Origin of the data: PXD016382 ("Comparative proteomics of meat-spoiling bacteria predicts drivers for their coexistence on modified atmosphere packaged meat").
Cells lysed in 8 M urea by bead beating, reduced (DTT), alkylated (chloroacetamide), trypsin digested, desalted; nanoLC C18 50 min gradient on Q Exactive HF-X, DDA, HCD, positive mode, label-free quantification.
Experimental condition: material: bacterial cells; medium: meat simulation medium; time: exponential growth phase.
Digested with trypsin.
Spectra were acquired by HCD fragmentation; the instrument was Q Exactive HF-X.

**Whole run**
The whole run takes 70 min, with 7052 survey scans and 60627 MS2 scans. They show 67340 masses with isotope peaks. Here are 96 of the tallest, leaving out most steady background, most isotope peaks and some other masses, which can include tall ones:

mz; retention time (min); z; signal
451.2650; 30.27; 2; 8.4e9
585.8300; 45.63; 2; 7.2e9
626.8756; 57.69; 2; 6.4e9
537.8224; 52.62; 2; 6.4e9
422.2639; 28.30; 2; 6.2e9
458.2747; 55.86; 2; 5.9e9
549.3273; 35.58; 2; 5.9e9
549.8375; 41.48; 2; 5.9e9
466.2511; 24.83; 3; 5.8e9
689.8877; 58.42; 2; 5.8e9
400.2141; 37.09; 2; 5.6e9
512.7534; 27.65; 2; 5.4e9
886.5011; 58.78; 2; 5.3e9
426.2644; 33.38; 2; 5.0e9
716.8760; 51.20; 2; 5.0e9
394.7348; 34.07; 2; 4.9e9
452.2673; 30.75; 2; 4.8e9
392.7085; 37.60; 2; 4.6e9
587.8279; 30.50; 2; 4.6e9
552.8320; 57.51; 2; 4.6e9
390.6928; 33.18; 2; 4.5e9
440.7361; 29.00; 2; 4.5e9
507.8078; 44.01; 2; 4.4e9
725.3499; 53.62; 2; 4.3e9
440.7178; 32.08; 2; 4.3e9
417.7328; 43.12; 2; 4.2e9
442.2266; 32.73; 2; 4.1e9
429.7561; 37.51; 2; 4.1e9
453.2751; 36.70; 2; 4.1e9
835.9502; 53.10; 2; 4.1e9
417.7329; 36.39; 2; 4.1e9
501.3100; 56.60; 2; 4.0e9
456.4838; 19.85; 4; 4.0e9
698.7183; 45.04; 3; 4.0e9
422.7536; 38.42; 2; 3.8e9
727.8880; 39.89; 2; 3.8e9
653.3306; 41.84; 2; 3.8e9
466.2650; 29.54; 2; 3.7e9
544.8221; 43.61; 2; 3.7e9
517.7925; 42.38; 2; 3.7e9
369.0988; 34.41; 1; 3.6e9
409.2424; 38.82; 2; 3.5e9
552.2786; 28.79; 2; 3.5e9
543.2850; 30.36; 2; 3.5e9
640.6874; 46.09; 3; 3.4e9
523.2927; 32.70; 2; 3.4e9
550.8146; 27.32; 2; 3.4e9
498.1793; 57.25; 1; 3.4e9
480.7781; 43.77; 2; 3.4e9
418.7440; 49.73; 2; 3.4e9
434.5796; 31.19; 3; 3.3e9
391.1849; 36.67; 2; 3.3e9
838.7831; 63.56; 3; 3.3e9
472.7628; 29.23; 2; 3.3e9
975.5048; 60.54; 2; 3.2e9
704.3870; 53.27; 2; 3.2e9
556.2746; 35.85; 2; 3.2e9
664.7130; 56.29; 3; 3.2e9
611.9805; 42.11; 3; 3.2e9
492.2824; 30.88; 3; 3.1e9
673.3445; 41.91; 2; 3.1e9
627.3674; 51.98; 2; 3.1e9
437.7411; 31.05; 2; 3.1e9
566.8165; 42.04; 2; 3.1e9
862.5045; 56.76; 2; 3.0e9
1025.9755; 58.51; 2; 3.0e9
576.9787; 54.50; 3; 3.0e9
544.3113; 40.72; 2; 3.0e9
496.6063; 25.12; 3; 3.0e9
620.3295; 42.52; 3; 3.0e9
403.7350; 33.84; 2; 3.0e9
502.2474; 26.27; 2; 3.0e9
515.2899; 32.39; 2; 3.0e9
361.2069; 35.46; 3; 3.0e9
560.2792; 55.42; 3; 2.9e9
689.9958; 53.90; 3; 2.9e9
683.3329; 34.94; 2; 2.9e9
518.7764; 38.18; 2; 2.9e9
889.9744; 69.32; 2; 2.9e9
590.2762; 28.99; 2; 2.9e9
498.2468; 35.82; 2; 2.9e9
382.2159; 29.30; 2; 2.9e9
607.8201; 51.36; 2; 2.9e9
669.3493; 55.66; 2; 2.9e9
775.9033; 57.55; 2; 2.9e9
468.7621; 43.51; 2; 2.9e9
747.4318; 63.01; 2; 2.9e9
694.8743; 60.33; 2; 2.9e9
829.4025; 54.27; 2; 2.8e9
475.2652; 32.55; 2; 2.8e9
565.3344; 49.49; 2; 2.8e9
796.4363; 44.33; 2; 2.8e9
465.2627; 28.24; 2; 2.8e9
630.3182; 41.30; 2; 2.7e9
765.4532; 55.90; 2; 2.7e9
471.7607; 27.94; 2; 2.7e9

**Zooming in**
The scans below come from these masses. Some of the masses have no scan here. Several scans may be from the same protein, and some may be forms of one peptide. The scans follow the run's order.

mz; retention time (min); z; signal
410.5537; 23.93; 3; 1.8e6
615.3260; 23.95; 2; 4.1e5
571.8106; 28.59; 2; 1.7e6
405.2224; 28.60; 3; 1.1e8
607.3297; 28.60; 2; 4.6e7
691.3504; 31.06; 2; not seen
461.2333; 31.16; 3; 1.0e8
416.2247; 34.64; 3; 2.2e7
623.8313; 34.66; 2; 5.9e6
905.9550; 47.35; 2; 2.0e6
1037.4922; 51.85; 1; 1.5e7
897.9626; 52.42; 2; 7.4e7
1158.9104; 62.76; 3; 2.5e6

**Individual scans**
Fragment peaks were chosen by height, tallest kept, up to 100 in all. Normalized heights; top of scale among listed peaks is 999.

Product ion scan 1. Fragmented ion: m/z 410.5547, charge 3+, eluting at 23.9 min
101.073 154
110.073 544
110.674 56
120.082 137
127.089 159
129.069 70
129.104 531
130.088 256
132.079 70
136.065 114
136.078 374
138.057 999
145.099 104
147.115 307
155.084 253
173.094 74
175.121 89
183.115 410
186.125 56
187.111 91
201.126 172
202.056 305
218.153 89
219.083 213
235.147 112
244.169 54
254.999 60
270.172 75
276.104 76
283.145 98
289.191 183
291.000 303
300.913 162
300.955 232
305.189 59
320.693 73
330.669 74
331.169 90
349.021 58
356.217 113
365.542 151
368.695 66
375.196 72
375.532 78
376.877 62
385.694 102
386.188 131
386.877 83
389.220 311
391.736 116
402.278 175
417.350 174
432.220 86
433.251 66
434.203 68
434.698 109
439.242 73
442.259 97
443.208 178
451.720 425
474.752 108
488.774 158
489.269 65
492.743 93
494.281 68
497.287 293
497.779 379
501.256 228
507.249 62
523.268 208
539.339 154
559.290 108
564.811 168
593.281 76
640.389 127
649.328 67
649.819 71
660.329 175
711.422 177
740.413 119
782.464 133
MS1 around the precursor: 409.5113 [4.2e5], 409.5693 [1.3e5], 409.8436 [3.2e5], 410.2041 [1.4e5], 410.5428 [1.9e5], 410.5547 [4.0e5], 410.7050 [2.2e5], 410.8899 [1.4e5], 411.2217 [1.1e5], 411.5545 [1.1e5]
Rank 1: AM(ox)QTAATHLAAK
Confidence: 99%
Lower-ranked matches: none in contention
Source protein: 2-oxoisovalerate dehydrogenase subunit alpha (KII88_07220, A0AB35G166)
Peak annotations:
ion	m/z
immonium Q	101.07
immonium H	110.07
y1-H2O	129.10
y1-NH3	130.09
y3^2	145.10
y1	147.12
b2-CH4SO	155.08
y2-NH3	201.13
y2	218.15
b2	219.08
y5^2	270.17
b3-CH4SO	283.15
y3	289.19
y6^2	320.69
y7^2	356.22
y11^3	386.88
parent-CH4SO^3	389.22
y8^2	391.74
y4	402.28
y9-H2O^2	433.25
y9^2	442.26
y10-H2O^2	497.29
y10-NH3^2	497.78
y5	539.34
y6	640.39
y7	711.42
y8	782.46

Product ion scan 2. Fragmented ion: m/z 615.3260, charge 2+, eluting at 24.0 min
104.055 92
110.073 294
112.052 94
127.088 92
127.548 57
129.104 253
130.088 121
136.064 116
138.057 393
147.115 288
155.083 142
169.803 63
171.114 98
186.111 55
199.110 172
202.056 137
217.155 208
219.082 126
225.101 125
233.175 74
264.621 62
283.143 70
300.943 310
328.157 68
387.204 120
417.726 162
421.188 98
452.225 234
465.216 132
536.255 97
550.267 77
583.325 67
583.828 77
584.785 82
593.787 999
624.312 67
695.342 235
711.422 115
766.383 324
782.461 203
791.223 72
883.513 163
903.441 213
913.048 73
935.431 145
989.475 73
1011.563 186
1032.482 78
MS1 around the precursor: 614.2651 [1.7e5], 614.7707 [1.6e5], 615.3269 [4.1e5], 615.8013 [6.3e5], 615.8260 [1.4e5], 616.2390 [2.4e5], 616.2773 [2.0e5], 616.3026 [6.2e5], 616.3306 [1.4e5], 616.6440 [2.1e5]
The same neutral mass as scan 1, in a different charge state and at about the same time. Recurring here: that scan's b2, y1, y7 and y8.
Rank 1: AM(ox)QTAATHLAAK
Confidence: 90%
Lower-ranked matches: none in contention
Source protein: 2-oxoisovalerate dehydrogenase subunit alpha (KII88_07220, A0AB35G166)
Peak annotations:
ion	m/z
immonium M	104.06
immonium H	110.07
y1-H2O	129.10
y1-NH3	130.09
y1	147.12
b2-CH4SO	155.08
b2	219.08
b3-CH4SO	283.14
parent-CH4SO^2	583.33
parent-CH4SO^2 iso1	583.83
y7	711.42
y8	782.46
y9	883.51
y10	1011.56

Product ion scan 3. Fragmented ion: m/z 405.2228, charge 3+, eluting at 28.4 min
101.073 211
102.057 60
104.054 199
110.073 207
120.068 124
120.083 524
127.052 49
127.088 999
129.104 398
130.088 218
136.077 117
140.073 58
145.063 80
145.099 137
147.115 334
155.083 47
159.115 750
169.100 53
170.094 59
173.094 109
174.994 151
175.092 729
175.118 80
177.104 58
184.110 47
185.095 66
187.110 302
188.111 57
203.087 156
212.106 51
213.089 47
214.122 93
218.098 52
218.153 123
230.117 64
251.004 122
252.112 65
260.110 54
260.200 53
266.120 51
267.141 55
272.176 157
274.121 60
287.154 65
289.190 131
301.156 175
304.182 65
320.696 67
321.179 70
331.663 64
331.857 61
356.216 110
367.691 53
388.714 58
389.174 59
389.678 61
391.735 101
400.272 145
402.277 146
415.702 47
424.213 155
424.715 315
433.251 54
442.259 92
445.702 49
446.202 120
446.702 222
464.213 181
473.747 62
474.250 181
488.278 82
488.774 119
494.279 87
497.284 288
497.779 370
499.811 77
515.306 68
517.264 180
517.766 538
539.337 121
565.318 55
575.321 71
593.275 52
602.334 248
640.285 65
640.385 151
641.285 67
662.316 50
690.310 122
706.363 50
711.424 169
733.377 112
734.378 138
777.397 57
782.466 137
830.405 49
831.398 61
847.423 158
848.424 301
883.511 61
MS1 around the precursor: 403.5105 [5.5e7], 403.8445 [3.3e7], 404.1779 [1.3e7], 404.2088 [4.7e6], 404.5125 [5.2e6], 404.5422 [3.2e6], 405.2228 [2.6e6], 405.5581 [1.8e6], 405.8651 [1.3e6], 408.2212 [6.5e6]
Relative to scan 2, this peptide measures about 15.99 Da lighter. Shared peaks include scan 2's y1, y7, y8 and y9. Moved by the same mass: scan 2's b2 to 203.09.
Rank 1: AMQTAATHLAAK
Confidence: 99%
Lower-ranked matches: none in contention
Source protein: 2-oxoisovalerate dehydrogenase subunit alpha (KII88_07220, A0AB35G166)
Peak annotations:
ion	m/z
immonium Q	101.07
immonium M	104.05
immonium H	110.07
y1-H2O	129.10
y1-NH3	130.09
y3^2	145.10
y1	147.12
a2	175.09
b2	203.09
y2	218.15
y3	289.19
internal QTA	301.16
y6^2	320.70
y7^2	356.22
y8^2	391.74
y4	402.28
y9-H2O^2	433.25
y9^2	442.26
y10-H2O^2	497.28
y10-NH3^2	497.78
y5	539.34
y6	640.39
y7	711.42
y8	782.47
y9	883.51

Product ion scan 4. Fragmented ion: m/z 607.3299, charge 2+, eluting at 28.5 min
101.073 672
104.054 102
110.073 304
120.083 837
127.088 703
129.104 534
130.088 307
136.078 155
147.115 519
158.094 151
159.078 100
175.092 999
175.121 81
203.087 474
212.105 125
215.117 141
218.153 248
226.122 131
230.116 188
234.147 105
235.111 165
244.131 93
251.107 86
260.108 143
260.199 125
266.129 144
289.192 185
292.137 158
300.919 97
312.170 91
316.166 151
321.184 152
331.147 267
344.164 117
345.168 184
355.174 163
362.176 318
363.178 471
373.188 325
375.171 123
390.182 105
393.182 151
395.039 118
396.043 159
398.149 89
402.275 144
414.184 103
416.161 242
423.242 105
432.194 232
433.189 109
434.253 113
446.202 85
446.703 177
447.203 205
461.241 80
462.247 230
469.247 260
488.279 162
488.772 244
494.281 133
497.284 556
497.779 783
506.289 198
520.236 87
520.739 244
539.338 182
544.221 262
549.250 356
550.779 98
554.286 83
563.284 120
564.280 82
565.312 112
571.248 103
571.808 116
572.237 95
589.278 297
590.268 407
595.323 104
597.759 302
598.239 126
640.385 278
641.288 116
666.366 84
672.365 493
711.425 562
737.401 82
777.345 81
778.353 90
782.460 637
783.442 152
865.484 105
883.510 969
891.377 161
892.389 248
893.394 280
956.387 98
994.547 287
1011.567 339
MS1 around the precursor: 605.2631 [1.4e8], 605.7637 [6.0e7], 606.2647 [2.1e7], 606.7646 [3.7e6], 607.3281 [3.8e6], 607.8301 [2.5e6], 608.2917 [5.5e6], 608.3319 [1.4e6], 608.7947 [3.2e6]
The same neutral mass as scan 3, at another charge and at about the same time. Shared peaks include scan 3's y2, y3, y4, y5, y6, y7, y8 and y9.
Rank 1: AMQTAATHLAAK
Confidence: 99%
Lower-ranked matches: none in contention
Source protein: 2-oxoisovalerate dehydrogenase subunit alpha (KII88_07220, A0AB35G166)
Peak annotations:
ion	m/z
immonium Q	101.07
immonium M	104.05
immonium H	110.07
y1-H2O	129.10
y1-NH3	130.09
y1	147.12
a2	175.09
b2	203.09
y2	218.15
internal TAA-H2O	226.12
internal TAA	244.13
y3	289.19
b3	331.15
y4	402.28
b4-H2O	414.18
internal ATHL	423.24
b4	432.19
y10-H2O^2	497.28
y10-NH3^2	497.78
y10^2	506.29
y5	539.34
y11^2	571.81
y6	640.39
y7	711.43
y8	782.46
y9	883.51
y10-NH3	994.55
y10	1011.57
Likely co-fragmented peptide: DYHQPGEEIK (2+, m/z 608.29): y2 260.20, b3 416.16, b4 544.22, y6 672.37, b8 956.39

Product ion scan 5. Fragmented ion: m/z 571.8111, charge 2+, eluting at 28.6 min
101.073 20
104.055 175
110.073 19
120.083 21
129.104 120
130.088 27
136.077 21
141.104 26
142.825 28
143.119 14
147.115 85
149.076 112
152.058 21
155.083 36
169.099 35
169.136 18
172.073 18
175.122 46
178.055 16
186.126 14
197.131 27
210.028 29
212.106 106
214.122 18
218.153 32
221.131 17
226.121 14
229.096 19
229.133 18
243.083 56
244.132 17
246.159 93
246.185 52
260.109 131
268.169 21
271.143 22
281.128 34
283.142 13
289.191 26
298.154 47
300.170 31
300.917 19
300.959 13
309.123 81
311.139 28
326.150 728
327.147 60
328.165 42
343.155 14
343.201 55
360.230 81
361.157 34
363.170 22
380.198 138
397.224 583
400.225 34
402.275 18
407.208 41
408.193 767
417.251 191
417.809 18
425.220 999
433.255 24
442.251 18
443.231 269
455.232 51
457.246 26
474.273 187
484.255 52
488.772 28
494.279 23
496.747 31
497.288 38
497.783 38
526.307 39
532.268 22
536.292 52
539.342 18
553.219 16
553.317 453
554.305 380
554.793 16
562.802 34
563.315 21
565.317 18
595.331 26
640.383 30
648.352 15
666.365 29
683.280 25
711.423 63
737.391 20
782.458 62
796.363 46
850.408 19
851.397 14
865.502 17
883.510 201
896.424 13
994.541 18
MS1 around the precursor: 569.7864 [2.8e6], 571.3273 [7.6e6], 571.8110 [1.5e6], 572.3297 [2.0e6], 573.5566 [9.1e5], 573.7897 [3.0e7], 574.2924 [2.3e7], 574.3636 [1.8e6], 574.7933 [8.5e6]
Compared with scan 4, this peptide measures about 71.04 Da lighter. The two peak together, so the shorter may have broken off the longer in the ion source. The peaks in common include that scan's y2, y3, y4, y5, y6, y7, y8 and y9. Moved by the same mass: scan 4's b3 to 260.11 (b2 here), b4 to 361.16 (b3 here).
Rank 1: MQTAATHLAAK
Confidence: 90%
Lower-ranked matches: none in contention
Source protein: 2-oxoisovalerate dehydrogenase subunit alpha (KII88_07220, A0AB35G166)
Peak annotations:
ion	m/z
immonium Q	101.07
immonium M	104.06
immonium H	110.07
y1-H2O	129.10
y1-NH3	130.09
y1	147.12
y2	218.15
b2-NH3	243.08
b2	260.11
y3	289.19
b3	361.16
y4	402.28
y9-H2O^2	433.26
y9^2	442.25
y10-H2O^2	497.29
y10-NH3^2	497.78
y5	539.34
parent-H2O^2	562.80
y6	640.38
y7	711.42
y8	782.46
y9-H2O	865.50
y9	883.51
y10-NH3	994.54

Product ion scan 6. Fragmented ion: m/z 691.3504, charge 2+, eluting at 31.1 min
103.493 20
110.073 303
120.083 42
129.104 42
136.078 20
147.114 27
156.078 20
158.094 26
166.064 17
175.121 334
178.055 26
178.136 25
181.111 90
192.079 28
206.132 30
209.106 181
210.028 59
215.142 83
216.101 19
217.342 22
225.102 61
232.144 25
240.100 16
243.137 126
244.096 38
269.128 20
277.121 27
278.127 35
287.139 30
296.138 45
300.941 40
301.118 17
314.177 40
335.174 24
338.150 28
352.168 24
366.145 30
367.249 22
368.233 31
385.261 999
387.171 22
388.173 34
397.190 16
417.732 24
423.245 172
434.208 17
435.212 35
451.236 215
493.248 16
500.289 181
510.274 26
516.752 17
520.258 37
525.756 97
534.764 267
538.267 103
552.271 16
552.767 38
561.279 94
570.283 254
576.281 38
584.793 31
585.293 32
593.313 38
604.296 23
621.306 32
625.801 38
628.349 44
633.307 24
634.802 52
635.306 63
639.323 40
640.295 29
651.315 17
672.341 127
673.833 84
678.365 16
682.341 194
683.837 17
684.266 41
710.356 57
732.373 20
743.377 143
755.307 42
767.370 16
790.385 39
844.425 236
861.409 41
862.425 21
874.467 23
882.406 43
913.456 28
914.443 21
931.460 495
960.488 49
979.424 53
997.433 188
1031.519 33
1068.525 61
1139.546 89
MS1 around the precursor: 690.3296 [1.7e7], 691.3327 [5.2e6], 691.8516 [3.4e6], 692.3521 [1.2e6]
Rank 1: LEAHSTAGDDPLR
Confidence: 99%
Lower-ranked matches: none in contention
Source protein: 2-oxoisovalerate dehydrogenase subunit alpha (KII88_07220, A0AB35G166)
Peak annotations:
ion	m/z
immonium H	110.07
y1-NH3	158.09
y1	175.12
internal AH-CO	181.11
internal AH	209.11
a2	215.14
internal HS	225.10
b2	243.14
internal AGD	244.10
internal AHS-H2O	278.13
internal AHS	296.14
b3	314.18
internal EAH	338.15
y3-H2O	367.25
y3-NH3	368.23
y3	385.26
internal AHST	397.19
b4	451.24
y4	500.29
a5	510.27
b5-H2O	520.26
y10-H2O^2	525.76
y10^2	534.76
b5	538.27
y11-H2O^2	561.28
y11^2	570.28
b12^2	604.30
b6-H2O	621.31
y12-H2O^2	625.80
y12^2	634.80
y12^2 iso1	635.31
b6	639.32
y6	672.34
parent-H2O^2	682.34
b7	710.36
y7	743.38
b8	767.37
y8	844.43
b9	882.41
y9-H2O	913.46
y9	931.46
b10-H2O	979.42
b10	997.43
y10	1068.53

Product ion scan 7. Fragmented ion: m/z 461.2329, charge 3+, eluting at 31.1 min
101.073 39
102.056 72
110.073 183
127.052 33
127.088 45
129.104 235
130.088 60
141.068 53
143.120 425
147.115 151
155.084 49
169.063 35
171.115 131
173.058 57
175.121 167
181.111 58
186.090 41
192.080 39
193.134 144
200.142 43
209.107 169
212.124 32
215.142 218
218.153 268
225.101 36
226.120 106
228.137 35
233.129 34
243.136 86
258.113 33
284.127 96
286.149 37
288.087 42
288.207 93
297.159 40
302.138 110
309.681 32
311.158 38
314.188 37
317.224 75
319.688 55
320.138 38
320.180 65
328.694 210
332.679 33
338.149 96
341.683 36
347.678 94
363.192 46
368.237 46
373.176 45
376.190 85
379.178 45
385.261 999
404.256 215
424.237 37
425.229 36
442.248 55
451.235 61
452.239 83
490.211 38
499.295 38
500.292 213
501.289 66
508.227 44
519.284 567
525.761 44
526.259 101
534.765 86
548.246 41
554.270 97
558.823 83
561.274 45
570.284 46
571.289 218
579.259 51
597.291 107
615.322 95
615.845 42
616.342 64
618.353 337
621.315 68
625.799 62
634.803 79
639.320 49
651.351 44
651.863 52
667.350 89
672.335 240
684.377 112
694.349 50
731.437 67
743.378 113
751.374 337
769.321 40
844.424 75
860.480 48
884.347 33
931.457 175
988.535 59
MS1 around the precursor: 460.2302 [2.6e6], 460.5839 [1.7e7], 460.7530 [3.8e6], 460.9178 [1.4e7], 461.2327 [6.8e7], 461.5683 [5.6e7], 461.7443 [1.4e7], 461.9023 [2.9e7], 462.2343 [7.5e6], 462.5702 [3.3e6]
The same neutral mass as scan 6, in a different charge state and at about the same time. Recurring here: that scan's y4, y6, y7, y8, y9, y10^2, y11^2 and y12^2.
Rank 1: LEAHSTAGDDPLR
Confidence: 99%
Lower-ranked matches: none in contention
Source protein: 2-oxoisovalerate dehydrogenase subunit alpha (KII88_07220, A0AB35G166)
Peak annotations:
ion	m/z
immonium E	102.06
immonium H	110.07
y1	175.12
y3^2	193.13
a2	215.14
b4^2	226.12
b2	243.14
internal GDD	288.09
y2	288.21
b6-H2O^2	311.16
internal EAH-H2O	320.14
internal EAH	338.15
y7-H2O^2	363.19
y3-NH3	368.24
y3	385.26
b4	451.24
b10-H2O^2	490.21
y4	500.29
y10-H2O^2	525.76
y10-NH3^2	526.26
y10^2	534.77
y11-H2O^2	561.27
y11^2	570.28
y5	615.32
b6-H2O	621.32
y12-H2O^2	625.80
y12^2	634.80
b6	639.32
y6	672.34
y7	743.38
y8	844.42
y9	931.46

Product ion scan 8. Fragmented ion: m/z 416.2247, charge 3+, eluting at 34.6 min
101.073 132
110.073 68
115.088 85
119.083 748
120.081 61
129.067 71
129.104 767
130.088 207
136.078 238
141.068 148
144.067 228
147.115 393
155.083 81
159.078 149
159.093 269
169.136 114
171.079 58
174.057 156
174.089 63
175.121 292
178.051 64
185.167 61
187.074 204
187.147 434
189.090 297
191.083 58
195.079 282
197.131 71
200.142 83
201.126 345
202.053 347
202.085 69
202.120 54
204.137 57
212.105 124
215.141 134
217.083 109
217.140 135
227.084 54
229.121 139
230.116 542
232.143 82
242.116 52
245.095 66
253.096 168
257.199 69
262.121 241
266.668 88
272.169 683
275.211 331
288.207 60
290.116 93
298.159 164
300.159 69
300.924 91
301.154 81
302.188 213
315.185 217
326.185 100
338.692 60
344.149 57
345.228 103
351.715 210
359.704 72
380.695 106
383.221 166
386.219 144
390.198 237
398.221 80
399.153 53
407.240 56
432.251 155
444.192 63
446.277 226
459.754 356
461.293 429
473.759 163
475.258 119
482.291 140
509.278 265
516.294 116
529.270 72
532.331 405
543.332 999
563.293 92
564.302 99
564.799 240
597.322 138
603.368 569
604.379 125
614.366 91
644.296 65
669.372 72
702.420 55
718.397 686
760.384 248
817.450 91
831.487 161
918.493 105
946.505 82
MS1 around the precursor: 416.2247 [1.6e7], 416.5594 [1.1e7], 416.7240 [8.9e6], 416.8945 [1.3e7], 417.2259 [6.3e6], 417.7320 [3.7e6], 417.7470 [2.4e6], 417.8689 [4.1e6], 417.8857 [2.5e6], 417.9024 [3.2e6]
Rank 1: TQADIDAAWKK
Confidence: 99%
Lower-ranked matches: none in contention
Source protein: 2-oxoisovalerate dehydrogenase subunit alpha (KII88_07220, A0AB35G166)
Peak annotations:
ion	m/z
immonium Q	101.07
y1-H2O	129.10
y1-NH3	130.09
y1	147.12
immonium W	159.09
a2	202.12
b2-H2O	212.11
b2	230.12
y2-H2O	257.20
y4^2	266.67
y2	275.21
internal ADI	300.16
b3	301.15
y5^2	302.19
internal DID	344.15
y6^2	359.70
b4-NH3	399.15
y7-H2O^2	407.24
internal DAAW	444.19
y3	461.29
y8^2	473.76
y9^2	509.28
b5	529.27
y4	532.33
y10-H2O^2	564.30
y10-NH3^2	564.80
y5	603.37
b6	644.30
y6	718.40
y7	831.49
y8	946.51

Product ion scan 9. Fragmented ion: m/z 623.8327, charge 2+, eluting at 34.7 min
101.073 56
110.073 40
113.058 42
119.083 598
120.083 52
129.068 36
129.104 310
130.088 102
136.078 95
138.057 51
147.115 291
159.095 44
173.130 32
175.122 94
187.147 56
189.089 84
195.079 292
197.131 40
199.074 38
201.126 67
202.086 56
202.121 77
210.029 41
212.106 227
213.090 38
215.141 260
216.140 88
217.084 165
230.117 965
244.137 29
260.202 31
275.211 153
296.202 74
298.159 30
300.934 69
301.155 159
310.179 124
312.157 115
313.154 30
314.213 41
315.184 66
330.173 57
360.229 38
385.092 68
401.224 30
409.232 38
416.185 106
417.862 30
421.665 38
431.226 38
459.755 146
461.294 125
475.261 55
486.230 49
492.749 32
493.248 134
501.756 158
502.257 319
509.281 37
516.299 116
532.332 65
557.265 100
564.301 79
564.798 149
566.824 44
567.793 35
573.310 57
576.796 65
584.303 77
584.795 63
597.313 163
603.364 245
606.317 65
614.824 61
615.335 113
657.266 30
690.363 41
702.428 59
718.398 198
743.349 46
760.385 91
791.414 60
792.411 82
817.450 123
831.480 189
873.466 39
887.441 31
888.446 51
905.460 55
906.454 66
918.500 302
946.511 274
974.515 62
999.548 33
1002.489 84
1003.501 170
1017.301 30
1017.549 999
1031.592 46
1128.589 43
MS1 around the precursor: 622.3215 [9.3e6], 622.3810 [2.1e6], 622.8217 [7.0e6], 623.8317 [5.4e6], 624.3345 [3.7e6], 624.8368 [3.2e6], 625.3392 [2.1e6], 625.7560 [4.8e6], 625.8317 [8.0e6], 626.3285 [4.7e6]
Same neutral mass as scan 8, at another charge and at about the same time. Recurring here: that scan's y2, y3, y4, y5, y6, y7, y8 and y9^2.
Rank 1: TQADIDAAWKK
Confidence: 99%
Lower-ranked matches: none in contention
Source protein: 2-oxoisovalerate dehydrogenase subunit alpha (KII88_07220, A0AB35G166)
Peak annotations:
ion	m/z
immonium Q	101.07
y1-H2O	129.10
y1-NH3	130.09
y1	147.12
immonium W	159.10
a2	202.12
b2-H2O	212.11
b2-NH3	213.09
b2	230.12
y2	275.21
b3	301.16
internal WK	315.18
b4	416.19
y3	461.29
y9^2	509.28
y4	532.33
y10-H2O^2	564.30
y10-NH3^2	564.80
y10^2	573.31
y5	603.36
parent-H2O^2	614.82
y6	718.40
y7	831.48
y8	946.51
y9-H2O	999.55
y9	1017.55
y10-NH3	1128.59
Likely co-fragmented peptide: DTITDVKDNVK (2+, m/z 624.34): b2 217.08, b3 330.17, y3 360.23, y4 475.26, y6 702.43, y7 817.45, b8 888.45, y8 918.50, b9 1002.49, y9 1031.59

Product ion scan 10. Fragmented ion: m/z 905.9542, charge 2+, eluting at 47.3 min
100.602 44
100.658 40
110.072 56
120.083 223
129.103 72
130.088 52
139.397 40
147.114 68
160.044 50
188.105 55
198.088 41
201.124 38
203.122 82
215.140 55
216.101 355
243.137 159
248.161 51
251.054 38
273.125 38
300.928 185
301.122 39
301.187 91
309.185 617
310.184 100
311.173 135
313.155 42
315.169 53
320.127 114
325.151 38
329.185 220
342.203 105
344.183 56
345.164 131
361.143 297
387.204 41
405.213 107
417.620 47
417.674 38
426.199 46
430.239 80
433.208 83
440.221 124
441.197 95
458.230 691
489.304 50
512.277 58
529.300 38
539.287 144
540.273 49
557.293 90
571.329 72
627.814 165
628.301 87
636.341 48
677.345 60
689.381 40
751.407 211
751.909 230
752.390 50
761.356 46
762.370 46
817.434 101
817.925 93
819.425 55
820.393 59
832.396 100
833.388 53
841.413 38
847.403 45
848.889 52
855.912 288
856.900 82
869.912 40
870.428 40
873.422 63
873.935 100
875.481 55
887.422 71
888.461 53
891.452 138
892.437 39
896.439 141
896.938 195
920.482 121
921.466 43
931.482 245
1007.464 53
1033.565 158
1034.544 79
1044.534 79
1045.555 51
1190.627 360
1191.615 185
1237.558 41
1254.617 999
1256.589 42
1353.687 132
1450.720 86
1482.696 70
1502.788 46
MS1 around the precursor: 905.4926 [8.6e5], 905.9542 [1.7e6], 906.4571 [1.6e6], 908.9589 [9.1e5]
Rank 1: NTLEVPSYAM(ox)AEQITK
Confidence: 90%
Lower-ranked matches: none in contention
Source protein: 2-oxoisovalerate dehydrogenase subunit alpha (KII88_07220, A0AB35G166)
Peak annotations:
ion	m/z
y1-H2O	129.10
y1-NH3	130.09
y1	147.11
a2	188.11
b2-H2O	198.09
b2	216.10
y2	248.16
a3	301.19
b3-H2O	311.17
b3	329.19
internal LEV	342.20
internal TLE	344.18
b4-H2O	440.22
b4-NH3	441.20
b4	458.23
y4	489.30
a5	529.30
b5-H2O	539.29
b5-NH3	540.27
b5	557.29
y11^2	627.81
b6-H2O	636.34
y12^2	677.35
y6	689.38
b8-NH3	887.42
parent-H2O^2	896.94
y11-NH3	1237.56
y11	1254.62
y12	1353.69
y13	1482.70

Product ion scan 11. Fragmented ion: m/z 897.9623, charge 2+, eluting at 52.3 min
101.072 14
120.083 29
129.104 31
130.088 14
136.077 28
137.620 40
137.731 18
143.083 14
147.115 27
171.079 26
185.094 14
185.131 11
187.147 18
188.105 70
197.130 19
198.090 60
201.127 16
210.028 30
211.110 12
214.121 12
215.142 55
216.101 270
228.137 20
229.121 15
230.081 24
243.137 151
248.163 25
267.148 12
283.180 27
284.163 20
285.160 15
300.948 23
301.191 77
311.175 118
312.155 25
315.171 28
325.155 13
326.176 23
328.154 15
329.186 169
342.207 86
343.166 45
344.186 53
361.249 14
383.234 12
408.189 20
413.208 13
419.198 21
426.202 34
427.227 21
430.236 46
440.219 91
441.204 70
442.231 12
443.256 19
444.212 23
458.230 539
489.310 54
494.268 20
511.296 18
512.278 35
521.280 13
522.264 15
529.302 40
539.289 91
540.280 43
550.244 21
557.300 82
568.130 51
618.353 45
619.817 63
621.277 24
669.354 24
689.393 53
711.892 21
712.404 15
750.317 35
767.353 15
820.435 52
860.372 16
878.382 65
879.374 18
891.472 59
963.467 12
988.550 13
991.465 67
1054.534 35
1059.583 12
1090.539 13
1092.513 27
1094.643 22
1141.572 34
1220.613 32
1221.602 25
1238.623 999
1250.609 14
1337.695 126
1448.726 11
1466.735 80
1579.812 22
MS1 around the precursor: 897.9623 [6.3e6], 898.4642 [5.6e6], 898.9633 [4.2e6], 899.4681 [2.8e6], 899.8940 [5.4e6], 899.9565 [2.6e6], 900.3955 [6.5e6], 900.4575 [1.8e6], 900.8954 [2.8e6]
Compared with scan 10, this peptide measures about 15.98 Da lighter. The peaks in common include that scan's b2, b3, b4, b5, y1, y2, y4 and y6. Shifted by that mass, divided by the ion's charge: that scan's y11 to 1238.62, y11^2 to 619.82, y12 to 1337.70, y12^2 to 669.35, y13 to 1466.74.
Rank 1: NTLEVPSYAMAEQITK
Confidence: 99%
Lower-ranked matches: none in contention
Source protein: 2-oxoisovalerate dehydrogenase subunit alpha (KII88_07220, A0AB35G166)
Peak annotations:
ion	m/z
immonium Q	101.07
y1-H2O	129.10
y1-NH3	130.09
immonium Y	136.08
y1	147.12
internal PS	185.09
internal TL-CO	187.15
a2	188.11
internal VP	197.13
b2-H2O	198.09
internal EV-CO	201.13
internal EV-H2O	211.11
internal TL	215.14
b2	216.10
internal EV	229.12
internal LE	243.14
y2	248.16
internal VPS	284.16
a3	301.19
b3-H2O	311.18
internal EVP	326.18
b3	329.19
internal LEV	342.21
internal TLE	344.19
y3	361.25
internal EVPS	413.21
internal PSYA	419.20
a4	430.24
b4-H2O	440.22
b4-NH3	441.20
internal TLEV	443.26
b4	458.23
y4	489.31
a5	529.30
b5-H2O	539.29
internal PSYAM	550.24
b5	557.30
y5	618.35
y11^2	619.82
internal PSYAMA	621.28
y12^2	669.35
y6	689.39
y7	820.44
y8	891.47
y9	1054.53
y10	1141.57
y11-H2O	1220.61
y11-NH3	1221.60
y11	1238.62
y12	1337.70
y13-H2O	1448.73
y13	1466.74
y14	1579.81

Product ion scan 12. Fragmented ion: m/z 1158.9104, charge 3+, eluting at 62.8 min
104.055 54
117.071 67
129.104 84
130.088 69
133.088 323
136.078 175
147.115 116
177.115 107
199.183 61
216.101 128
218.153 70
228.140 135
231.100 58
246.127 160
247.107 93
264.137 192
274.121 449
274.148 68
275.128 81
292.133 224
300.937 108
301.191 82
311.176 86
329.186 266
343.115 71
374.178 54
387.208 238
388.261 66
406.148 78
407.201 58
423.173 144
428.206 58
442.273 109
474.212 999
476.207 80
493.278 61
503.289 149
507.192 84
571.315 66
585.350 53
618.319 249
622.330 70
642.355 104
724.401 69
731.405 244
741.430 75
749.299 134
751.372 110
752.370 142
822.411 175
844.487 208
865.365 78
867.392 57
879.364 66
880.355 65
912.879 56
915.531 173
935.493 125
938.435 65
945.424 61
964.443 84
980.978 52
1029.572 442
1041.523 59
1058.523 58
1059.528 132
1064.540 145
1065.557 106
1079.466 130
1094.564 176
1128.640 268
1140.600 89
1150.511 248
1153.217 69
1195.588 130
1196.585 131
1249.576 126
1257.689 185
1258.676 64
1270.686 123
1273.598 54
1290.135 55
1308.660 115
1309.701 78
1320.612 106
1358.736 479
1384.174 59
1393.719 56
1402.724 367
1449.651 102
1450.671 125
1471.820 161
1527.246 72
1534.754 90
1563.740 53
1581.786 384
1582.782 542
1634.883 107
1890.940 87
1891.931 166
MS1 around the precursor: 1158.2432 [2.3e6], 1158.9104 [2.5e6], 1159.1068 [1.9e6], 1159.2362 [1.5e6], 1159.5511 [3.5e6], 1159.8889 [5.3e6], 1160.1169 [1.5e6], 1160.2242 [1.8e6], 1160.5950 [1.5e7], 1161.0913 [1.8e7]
Rank 1: QYMTGQGIW(ox)DEDKEAAYITEVNALIDDQIK as its M+1 isotope
Confidence: 90%
Lower-ranked matches: none in contention
Source protein: 2-oxoisovalerate dehydrogenase subunit alpha (KII88_07220, A0AB35G166)
Peak annotations:
ion	m/z
immonium M	104.06
y1-H2O	129.10
y1-NH3	130.09
immonium Y	136.08
y1	147.12
a2	264.14
b2-H2O	274.12
b2	292.13
internal KEA-H2O	311.18
internal KEA	329.19
y3	388.26
b3-NH3	406.15
b3	423.17
y4	503.29
b4-NH3	507.19
y5	618.32
y6	731.41
b7-NH3	749.30
y7	844.49
y8	915.53
y9	1029.57
y10	1128.64
y11	1257.69
y12	1358.74
y13	1471.82
y28-H2O^2	1582.78
y14	1634.88

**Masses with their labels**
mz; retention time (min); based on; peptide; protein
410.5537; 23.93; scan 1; AM(ox)QTAATHLAAK; 2-oxoisovalerate dehydrogenase subunit alpha (A0AB35G166)
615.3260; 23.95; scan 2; AM(ox)QTAATHLAAK; 2-oxoisovalerate dehydrogenase subunit alpha (A0AB35G166)
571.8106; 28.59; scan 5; MQTAATHLAAK; 2-oxoisovalerate dehydrogenase subunit alpha (A0AB35G166)
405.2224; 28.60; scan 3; AMQTAATHLAAK; 2-oxoisovalerate dehydrogenase subunit alpha (A0AB35G166)
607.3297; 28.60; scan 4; AMQTAATHLAAK; 2-oxoisovalerate dehydrogenase subunit alpha (A0AB35G166)
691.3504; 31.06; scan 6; LEAHSTAGDDPLR; 2-oxoisovalerate dehydrogenase subunit alpha (A0AB35G166)
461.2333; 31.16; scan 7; LEAHSTAGDDPLR; 2-oxoisovalerate dehydrogenase subunit alpha (A0AB35G166)
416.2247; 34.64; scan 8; TQADIDAAWKK; 2-oxoisovalerate dehydrogenase subunit alpha (A0AB35G166)
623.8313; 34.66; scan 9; TQADIDAAWKK; 2-oxoisovalerate dehydrogenase subunit alpha (A0AB35G166)
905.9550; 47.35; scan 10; NTLEVPSYAM(ox)AEQITK; 2-oxoisovalerate dehydrogenase subunit alpha (A0AB35G166)
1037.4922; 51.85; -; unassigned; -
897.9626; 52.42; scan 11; NTLEVPSYAMAEQITK; 2-oxoisovalerate dehydrogenase subunit alpha (A0AB35G166)
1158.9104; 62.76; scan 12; QYMTGQGIW(ox)DEDKEAAYITEVNALIDDQIK as its M+1 isotope; 2-oxoisovalerate dehydrogenase subunit alpha (A0AB35G166)

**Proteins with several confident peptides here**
- Scans 1, 2, 3, 4, 5, 6, 7, 8, 9, 10, 11 and 12: 6 peptides of 2-oxoisovalerate dehydrogenase subunit alpha (KII88_07220, A0AB35G166). These scans cover residues 222-233, 279-291, 294-304, 312-341 and 357-372 of its 378 residues.